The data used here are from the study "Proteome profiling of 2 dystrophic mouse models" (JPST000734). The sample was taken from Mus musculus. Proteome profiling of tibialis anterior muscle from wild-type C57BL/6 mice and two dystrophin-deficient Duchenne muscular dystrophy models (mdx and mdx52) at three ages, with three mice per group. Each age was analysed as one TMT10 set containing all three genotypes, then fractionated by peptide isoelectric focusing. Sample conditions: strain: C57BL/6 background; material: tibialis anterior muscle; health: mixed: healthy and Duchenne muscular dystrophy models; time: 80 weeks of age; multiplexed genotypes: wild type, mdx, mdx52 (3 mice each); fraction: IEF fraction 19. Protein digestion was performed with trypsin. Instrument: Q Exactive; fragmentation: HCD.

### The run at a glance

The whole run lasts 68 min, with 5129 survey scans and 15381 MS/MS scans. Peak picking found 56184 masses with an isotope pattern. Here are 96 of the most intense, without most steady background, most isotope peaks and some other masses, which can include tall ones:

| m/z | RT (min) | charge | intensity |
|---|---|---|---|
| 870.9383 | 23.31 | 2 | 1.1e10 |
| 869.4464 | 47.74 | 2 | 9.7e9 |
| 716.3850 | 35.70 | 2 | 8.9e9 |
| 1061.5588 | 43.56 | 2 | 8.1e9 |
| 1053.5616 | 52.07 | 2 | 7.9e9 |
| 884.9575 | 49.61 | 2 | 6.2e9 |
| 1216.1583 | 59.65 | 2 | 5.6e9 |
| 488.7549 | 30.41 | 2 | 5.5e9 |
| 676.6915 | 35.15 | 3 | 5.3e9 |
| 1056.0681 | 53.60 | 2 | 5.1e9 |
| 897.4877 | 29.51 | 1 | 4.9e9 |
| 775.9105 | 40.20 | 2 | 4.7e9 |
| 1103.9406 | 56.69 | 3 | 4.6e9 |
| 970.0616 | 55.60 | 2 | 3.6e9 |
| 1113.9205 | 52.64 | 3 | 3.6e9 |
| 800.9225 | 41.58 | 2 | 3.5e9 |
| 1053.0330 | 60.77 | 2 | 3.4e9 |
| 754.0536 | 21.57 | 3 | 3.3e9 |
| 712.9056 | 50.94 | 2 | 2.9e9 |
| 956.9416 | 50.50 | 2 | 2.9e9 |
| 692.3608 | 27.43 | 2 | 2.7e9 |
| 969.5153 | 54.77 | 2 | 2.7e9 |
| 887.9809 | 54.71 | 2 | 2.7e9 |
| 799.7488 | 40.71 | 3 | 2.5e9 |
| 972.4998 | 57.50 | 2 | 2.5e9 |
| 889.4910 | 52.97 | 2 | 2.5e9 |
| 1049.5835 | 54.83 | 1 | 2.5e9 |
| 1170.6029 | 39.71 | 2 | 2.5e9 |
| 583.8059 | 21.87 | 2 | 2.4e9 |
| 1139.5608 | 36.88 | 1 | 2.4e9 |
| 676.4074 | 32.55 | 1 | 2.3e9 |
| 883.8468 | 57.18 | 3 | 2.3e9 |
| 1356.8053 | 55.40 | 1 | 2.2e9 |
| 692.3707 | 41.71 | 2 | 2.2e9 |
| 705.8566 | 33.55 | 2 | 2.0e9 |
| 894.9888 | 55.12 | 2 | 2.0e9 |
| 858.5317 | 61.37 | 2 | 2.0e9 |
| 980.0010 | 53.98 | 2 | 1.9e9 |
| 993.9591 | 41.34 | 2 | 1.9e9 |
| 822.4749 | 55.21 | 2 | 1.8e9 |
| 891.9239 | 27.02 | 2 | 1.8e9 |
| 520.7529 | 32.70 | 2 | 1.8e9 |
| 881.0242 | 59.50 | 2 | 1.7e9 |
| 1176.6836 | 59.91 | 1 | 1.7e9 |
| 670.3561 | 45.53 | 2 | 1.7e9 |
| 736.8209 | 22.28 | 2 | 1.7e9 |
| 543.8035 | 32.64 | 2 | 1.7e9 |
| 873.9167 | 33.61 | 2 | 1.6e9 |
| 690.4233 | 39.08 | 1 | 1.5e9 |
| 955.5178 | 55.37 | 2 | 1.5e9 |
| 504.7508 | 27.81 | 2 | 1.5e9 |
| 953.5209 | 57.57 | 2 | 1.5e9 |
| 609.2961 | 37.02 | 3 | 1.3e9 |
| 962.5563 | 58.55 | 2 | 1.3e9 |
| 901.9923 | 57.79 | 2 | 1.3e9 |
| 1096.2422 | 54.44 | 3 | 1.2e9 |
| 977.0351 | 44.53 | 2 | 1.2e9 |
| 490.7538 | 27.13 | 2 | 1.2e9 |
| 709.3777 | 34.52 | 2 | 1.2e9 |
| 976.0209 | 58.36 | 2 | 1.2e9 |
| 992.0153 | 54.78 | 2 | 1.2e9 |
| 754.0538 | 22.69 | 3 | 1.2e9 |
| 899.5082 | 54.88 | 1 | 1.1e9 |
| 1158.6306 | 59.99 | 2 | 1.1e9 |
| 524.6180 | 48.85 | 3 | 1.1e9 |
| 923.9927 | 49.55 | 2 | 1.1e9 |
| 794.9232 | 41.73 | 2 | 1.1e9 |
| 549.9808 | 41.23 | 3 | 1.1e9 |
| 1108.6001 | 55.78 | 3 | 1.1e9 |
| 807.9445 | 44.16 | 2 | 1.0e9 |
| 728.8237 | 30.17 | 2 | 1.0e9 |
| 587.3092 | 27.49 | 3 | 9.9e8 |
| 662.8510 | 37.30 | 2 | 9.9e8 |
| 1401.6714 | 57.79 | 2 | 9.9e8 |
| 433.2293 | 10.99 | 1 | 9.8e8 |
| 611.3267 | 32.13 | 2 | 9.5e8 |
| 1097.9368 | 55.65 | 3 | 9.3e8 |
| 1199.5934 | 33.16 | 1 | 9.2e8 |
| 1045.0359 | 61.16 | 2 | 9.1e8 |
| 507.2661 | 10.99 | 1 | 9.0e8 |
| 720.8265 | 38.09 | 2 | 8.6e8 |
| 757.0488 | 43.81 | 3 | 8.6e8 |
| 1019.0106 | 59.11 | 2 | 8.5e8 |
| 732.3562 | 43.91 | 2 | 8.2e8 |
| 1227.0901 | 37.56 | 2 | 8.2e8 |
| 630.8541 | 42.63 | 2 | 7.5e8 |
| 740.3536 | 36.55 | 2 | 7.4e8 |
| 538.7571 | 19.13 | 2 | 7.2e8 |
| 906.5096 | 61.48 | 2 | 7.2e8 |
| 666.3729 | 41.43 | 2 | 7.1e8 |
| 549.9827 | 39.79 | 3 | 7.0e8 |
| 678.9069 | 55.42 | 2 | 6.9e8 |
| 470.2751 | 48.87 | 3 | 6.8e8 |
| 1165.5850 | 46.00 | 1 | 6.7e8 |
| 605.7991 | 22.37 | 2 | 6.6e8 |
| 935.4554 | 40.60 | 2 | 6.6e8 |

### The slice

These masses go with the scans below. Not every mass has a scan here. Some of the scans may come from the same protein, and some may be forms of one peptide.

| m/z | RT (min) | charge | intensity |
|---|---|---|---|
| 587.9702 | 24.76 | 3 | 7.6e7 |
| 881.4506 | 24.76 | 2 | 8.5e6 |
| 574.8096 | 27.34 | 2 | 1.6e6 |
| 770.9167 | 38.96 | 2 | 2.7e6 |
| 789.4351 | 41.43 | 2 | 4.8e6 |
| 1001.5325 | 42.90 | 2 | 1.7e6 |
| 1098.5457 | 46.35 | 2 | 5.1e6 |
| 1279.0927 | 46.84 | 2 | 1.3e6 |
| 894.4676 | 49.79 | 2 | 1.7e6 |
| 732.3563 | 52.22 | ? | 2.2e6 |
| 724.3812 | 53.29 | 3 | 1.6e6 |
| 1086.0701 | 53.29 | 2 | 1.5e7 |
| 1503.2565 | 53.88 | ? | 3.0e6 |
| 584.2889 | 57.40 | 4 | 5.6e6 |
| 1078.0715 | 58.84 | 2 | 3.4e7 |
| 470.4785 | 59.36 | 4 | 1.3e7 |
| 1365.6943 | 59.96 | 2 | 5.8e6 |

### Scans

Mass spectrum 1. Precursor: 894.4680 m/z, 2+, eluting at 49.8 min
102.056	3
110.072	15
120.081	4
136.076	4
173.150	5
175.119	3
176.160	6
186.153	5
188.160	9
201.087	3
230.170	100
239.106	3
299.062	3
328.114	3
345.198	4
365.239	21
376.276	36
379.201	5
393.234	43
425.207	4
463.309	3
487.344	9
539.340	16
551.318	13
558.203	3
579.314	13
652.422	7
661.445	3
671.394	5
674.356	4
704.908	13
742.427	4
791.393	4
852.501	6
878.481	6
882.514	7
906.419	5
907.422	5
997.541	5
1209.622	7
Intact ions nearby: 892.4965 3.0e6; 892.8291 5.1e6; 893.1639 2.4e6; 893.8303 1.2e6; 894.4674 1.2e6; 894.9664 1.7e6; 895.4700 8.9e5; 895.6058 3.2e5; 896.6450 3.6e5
Fragment assignments: imm. E 102.056, imm. Y 136.076, intact tag 230.170, int(PDD) 328.114, a1 365.239, y1 376.276, b1 393.234, y2 539.340, a2 551.318, int(PDDTE) 558.203, b2 579.314, y3 652.422, b4 791.393, y5 882.514, b5 906.419, b5 13C 907.422, y6 997.541, y8 1209.622
Proposed sequence: [+229.1629]-YWPDDTEIYK[+229.1629] - 0.99
Source protein: Receptor-type tyrosine-protein phosphatase mu (Ptprm, P28828)

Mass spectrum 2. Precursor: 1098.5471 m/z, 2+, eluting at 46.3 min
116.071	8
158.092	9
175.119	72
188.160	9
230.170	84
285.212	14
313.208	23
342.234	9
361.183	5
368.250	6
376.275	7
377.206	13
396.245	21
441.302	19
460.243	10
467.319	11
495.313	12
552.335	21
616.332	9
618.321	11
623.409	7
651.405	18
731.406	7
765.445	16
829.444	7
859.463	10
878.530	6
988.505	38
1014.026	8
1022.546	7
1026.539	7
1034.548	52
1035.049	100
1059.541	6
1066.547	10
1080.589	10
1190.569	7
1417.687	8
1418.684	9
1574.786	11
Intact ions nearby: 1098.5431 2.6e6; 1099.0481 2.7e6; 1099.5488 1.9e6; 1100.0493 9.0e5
Fragment assignments: y1-NH3 158.092, y1 175.119, intact tag 230.170, y3 361.183, b1 377.206, b2-CH4SO 460.243, b4-CH4SO 616.332, y6 618.321, y7 731.406, b6-CH4SO 829.444, y8 859.463, y9 988.505, prec-CH4SO^2 1066.547, y11 1190.569, y13 1417.687, y13 13C 1418.684
Proposed sequence: [+229.1629]-M[+15.9949]M[+15.9949]VGVNISDEQLGSIADR - 0.99
Source protein: Calcineurin B homologous protein 1 (Chp1, P61022)

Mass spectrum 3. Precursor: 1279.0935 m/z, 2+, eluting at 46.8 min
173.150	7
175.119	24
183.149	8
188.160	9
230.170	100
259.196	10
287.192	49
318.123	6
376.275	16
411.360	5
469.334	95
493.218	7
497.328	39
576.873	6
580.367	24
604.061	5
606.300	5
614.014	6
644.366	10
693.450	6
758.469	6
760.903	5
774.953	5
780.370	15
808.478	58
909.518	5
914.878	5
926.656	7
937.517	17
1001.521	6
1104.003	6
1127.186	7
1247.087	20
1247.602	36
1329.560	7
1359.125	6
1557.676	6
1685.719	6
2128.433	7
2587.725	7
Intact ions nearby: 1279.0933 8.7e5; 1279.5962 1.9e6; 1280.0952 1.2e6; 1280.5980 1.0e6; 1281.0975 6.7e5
Fragment assignments: y1 175.119, intact tag 230.170, a1 259.196, b1 287.192, y2-NH3 318.123, a3 469.334, y4 493.218, b3 497.328, b4-CH4SO 580.367, y5 606.300, b4 644.366, b5-CH4SO 693.450, y7 780.370, b6-CH4SO 808.478, b7-CH4SO 937.517, b7 1001.521, y15 1685.719
Proposed sequence: [+229.1629]-GPIM[+15.9949]LDEVEC[+57.0215]TGTESSLASC[+57.0215]R - 0.90
Source protein: Galectin-3-binding protein (Lgals3bp, Q07797)

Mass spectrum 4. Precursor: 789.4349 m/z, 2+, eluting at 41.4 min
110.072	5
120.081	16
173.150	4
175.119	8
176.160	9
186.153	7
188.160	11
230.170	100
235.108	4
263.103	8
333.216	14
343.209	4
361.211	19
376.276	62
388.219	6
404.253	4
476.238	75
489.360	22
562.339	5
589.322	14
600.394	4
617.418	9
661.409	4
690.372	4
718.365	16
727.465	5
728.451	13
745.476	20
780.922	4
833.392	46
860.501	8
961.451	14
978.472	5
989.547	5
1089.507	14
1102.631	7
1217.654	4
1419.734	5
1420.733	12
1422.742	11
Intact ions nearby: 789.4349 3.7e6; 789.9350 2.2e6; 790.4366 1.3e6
Fragment assignments: intact tag 230.170, a1 333.216, b1 361.211, y1 376.276, b2 476.238, y2 489.360, b3 589.322, y3-NH3 600.394, y3 617.418, a4 690.372, b4 718.365, y4-H2O 727.465, y4-NH3 728.451, y4 745.476, prec-NH3^2 780.922, b5 833.392, y5 860.501, b6 961.451, y6 989.547, b7 1089.507, y7 1102.631, y8 1217.654
Proposed sequence: [+229.1629]-MDLEDQQIK[+229.1629] - 0.99
Source protein: Transcription elongation factor SPT5 (Supt5h, O55201)

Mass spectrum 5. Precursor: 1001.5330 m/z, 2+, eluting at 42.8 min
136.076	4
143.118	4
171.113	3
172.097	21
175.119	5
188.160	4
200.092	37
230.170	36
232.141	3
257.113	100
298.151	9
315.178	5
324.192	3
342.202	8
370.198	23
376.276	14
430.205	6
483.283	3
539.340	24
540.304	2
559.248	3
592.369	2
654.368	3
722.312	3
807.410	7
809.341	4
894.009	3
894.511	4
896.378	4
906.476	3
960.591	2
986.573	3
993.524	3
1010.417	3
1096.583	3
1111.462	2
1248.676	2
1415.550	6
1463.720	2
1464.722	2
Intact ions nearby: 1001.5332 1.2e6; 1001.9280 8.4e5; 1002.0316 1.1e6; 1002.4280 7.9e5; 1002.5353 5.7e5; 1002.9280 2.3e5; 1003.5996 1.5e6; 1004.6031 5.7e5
Fragment assignments: imm. Y 136.076, intact tag 230.170, y1 376.276, y2 539.340, y3 654.368, b4 807.410, b5 906.476, y7 1096.583, b10 1463.720, b10 13C 1464.722
Proposed sequence: [+229.1629]-DAYK[+100.0160]VNTNLDYK[+229.1629] - 0.35; alternatively another sequence or form - 0.65
Source protein: Nebulin (Neb, A0A571BF58), if the peptide is right

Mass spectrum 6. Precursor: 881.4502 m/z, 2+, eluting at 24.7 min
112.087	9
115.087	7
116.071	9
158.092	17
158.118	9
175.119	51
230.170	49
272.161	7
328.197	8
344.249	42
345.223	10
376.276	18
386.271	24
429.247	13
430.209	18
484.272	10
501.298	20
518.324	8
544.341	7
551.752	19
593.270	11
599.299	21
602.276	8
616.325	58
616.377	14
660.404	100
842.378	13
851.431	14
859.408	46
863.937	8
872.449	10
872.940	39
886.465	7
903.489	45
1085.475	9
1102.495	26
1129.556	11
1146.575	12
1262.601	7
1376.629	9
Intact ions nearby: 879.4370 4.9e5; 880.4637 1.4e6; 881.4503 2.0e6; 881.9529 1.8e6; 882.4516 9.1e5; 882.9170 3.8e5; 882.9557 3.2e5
Fragment assignments: imm. R-NH3 112.087, y1-NH3 158.092, y1 175.119, intact tag 230.170, int(ITG) 272.161, y3-NH3 328.197, y3 345.223, b1 386.271, y4-NH3 429.247, b2-NH3 484.272, b2 501.298, b7^2 551.752, b8-H2O^2 593.270, b3-NH3 599.299, b8^2 602.276, b3 616.325, y6 660.404, b5-NH3 842.378, b5 859.408, prec-H2O^2 872.449, prec-NH3^2 872.940, y8-NH3 886.465, y8 903.489, b7-NH3 1085.475, b7 1102.495, y10-NH3 1129.556, y10 1146.575, y12 1376.629
Proposed sequence: [+229.1629]-RN[+0.9840]DQDQDTITGLR - 0.99
Source protein: Nebulin (Neb, A0A571BF58)

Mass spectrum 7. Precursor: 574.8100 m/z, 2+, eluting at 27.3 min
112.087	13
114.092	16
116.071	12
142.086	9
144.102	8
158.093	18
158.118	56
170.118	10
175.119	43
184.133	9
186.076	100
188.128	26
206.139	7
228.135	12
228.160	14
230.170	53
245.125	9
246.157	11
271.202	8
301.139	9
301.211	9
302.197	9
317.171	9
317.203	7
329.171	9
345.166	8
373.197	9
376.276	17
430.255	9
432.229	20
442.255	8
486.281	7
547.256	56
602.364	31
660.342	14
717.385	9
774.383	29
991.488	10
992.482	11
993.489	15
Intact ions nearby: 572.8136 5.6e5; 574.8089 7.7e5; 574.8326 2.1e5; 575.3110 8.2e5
Fragment assignments: imm. R-NH3 112.087, y1-NH3 158.093, y1 175.119, intact tag 230.170, y2-NH3 245.125, b1 317.203, b2 432.229, b3 547.256, y5 602.364, b4 660.342, y6 717.385, b5 774.383
Proposed sequence: [+229.1629]-SDDLNISR - 0.99
Source protein: Kelch repeat and BTB domain-containing protein 12 (Kbtbd12, Q9D618)

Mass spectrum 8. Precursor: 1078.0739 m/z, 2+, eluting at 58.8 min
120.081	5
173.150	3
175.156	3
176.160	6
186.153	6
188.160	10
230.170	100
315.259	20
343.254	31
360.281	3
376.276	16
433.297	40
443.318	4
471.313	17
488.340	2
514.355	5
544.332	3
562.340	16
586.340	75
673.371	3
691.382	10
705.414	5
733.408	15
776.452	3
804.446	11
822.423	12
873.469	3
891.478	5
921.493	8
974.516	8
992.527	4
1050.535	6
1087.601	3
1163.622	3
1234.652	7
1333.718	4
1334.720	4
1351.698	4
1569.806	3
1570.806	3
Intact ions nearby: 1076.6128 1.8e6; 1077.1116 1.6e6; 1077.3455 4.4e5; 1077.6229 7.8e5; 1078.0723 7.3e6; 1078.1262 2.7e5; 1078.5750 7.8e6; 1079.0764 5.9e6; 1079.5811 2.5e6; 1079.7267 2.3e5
Fragment assignments: imm. F 120.081, intact tag 230.170, a1 315.259, b1 343.254, y1 376.276, y2 433.297, a2 443.318, b2 471.313, y3-H2O 544.332, y3 562.340, b3 586.340, y4-H2O 673.371, y4 691.382, a4 705.414, b4 733.408, a5 776.452, b5 804.446, y5 822.423, b6-H2O 873.469, b6 891.478, y6 921.493, b7-H2O 974.516, b7 992.527, y7 1050.535, b8-H2O 1087.601, y8 1163.622, b9 1234.652, b10 1333.718, b10 13C 1334.720, y10 1351.698, y12 1569.806, y12 13C 1570.806
Proposed sequence: [+229.1629]-LQDFASTIEVMEEGK[+229.1629] - 0.99
Source protein: Myosin-11 (Myh11, O08638)

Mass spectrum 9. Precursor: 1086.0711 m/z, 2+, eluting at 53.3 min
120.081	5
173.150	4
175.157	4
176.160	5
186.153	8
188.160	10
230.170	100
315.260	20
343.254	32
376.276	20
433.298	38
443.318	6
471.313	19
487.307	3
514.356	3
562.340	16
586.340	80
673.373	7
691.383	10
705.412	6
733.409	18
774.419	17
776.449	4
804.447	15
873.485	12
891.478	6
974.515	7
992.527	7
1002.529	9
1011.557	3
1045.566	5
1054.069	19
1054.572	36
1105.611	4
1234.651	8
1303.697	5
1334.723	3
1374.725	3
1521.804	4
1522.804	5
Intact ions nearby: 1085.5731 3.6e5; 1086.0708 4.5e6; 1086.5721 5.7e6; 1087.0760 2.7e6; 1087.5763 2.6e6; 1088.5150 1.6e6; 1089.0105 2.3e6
Compared with scan 8, this peptide measures about 15.99 Da heavier. Shared peaks include that scan's b5, b6, b7, b9, y1, y2, y3 and y4.
Fragment assignments: imm. F 120.081, intact tag 230.170, a1 315.260, b1 343.254, y1 376.276, y2 433.298, a2 443.318, b2 471.313, y3 562.340, b3 586.340, y4-H2O 673.373, y4 691.383, a4 705.412, b4 733.409, y5-CH4SO 774.419, a5 776.449, b5 804.447, y6-CH4SO 873.485, b6 891.478, b7-H2O 974.515, b7 992.527, y7-CH4SO 1002.529, prec-CH4SO^2 1054.069, prec-CH4SO^2 13C 1054.572, b8 1105.611, b9 1234.651, y10-CH4SO 1303.697, y11-CH4SO 1374.725, y12-CH4SO 1521.804, y12-CH4SO 13C 1522.804
Proposed sequence: [+229.1629]-LQDFASTIEVM[+15.9949]EEGK[+229.1629] - 0.99
Source protein: Myosin-11 (Myh11, O08638)

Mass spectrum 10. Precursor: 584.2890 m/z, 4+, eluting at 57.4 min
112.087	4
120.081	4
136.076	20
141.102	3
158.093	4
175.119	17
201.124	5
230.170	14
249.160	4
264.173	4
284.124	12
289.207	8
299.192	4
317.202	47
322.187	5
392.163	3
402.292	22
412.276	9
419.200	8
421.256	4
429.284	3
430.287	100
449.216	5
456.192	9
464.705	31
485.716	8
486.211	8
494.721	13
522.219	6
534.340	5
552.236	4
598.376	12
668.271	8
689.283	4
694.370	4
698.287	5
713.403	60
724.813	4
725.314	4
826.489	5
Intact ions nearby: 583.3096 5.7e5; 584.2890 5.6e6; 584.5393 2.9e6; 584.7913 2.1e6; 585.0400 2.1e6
Fragment assignments: imm. R-NH3 112.087, imm. F 120.081, imm. Y 136.076, y1-NH3 158.093, y1 175.119, intact tag 230.170, int(PAD) 284.124, a1 289.207, b1 317.202, y2 322.187, a2 402.292, b2-H2O 412.276, y3 421.256, b2 430.287, y4 534.340, y8^2 552.236, b4 598.376, y10-H2O^2 689.283, y5 694.370, y10^2 698.287, b5 713.403, b6 826.489
Proposed sequence: [+229.1629]-SLPADILYEDQQC[+57.0215]LVFR and a calcium ion in place of two protons (+37.947 Da), position not fixed by the fragments - 0.90
Source protein: Adenosine 5'-monophosphoramidase HINT2 (Hint2, Q9D0S9)

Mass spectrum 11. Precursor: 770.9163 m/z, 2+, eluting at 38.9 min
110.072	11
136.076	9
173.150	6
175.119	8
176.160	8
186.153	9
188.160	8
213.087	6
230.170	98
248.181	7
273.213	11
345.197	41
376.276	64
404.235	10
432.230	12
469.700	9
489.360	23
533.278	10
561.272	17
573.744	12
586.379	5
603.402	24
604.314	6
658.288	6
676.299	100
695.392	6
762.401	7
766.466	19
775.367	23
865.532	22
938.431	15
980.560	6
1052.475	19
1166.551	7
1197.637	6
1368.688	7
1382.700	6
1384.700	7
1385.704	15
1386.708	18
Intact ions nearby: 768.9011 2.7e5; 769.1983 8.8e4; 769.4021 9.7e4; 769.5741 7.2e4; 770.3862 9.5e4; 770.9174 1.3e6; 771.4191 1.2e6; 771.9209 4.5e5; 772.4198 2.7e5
Fragment assignments: imm. Y 136.076, intact tag 230.170, b1 345.197, y1 376.276, a2 404.235, b2 432.230, y2 489.360, a3 533.278, b3 561.272, y3-NH3 586.379, y3 603.402, b4-H2O 658.288, b4 676.299, prec-NH3^2 762.401, y4 766.466, b5 775.367, y5 865.532, b6 938.431, y6 980.560, b7 1052.475
Proposed sequence: [+229.1629]-DSEDVYNLK[+229.1629] - 0.99
Source protein: Carboxymethylenebutenolidase homolog (Cmbl, Q8R1G2)

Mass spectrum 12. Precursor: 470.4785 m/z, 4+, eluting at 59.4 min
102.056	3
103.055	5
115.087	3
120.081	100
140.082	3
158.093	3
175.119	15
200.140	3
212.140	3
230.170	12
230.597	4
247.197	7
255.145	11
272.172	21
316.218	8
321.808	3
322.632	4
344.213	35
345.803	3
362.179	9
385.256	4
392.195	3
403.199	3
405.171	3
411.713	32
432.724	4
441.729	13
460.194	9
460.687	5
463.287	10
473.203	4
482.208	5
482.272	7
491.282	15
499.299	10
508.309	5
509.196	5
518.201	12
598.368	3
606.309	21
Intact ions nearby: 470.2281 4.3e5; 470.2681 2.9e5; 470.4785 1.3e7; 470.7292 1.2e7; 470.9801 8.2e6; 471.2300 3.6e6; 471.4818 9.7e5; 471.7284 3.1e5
Fragment assignments: nothing assigned
Proposed sequence: not identified

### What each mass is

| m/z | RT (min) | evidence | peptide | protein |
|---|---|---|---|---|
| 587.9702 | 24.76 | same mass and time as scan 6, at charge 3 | [+229.1629]-RN[+0.9840]DQDQDTITGLR | Neb |
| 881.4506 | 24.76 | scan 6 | [+229.1629]-RN[+0.9840]DQDQDTITGLR | Neb |
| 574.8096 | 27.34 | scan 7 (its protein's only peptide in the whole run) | [+229.1629]-SDDLNISR | Kbtbd12 (rests on one peptide) |
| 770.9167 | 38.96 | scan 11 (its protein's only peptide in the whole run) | [+229.1629]-DSEDVYNLK[+229.1629] | Cmbl (rests on one peptide) |
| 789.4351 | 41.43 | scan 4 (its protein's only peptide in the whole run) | [+229.1629]-MDLEDQQIK[+229.1629] | Supt5h (rests on one peptide) |
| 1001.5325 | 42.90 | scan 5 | [+229.1629]-DAYK[+100.0160]VNTNLDYK[+229.1629] (only a guess) | Neb, if the peptide is right |
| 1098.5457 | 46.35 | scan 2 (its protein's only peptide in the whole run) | [+229.1629]-M[+15.9949]M[+15.9949]VGVNISDEQLGSIADR | Chp1 (rests on one peptide) |
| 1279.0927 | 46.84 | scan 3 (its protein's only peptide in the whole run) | [+229.1629]-GPIM[+15.9949]LDEVEC[+57.0215]TGTESSLASC[+57.0215]R | Lgals3bp (rests on one peptide) |
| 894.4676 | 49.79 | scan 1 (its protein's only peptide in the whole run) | [+229.1629]-YWPDDTEIYK[+229.1629] | Ptprm (rests on one peptide) |
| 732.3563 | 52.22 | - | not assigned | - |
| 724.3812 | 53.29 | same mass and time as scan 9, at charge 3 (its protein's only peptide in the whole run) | [+229.1629]-LQDFASTIEVM[+15.9949]EEGK[+229.1629] | Myh11 (rests on one peptide) |
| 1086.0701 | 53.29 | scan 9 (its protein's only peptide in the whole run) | [+229.1629]-LQDFASTIEVM[+15.9949]EEGK[+229.1629] | Myh11 (rests on one peptide) |
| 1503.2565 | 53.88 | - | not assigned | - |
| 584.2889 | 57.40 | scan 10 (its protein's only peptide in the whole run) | [+229.1629]-SLPADILYEDQQC[+57.0215]LVFR plus a calcium ion in place of two protons (+37.947 Da), site not determined | Hint2 (rests on one peptide) |
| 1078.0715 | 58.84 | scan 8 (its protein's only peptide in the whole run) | [+229.1629]-LQDFASTIEVMEEGK[+229.1629] | Myh11 (rests on one peptide) |
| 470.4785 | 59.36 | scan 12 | not assigned | - |
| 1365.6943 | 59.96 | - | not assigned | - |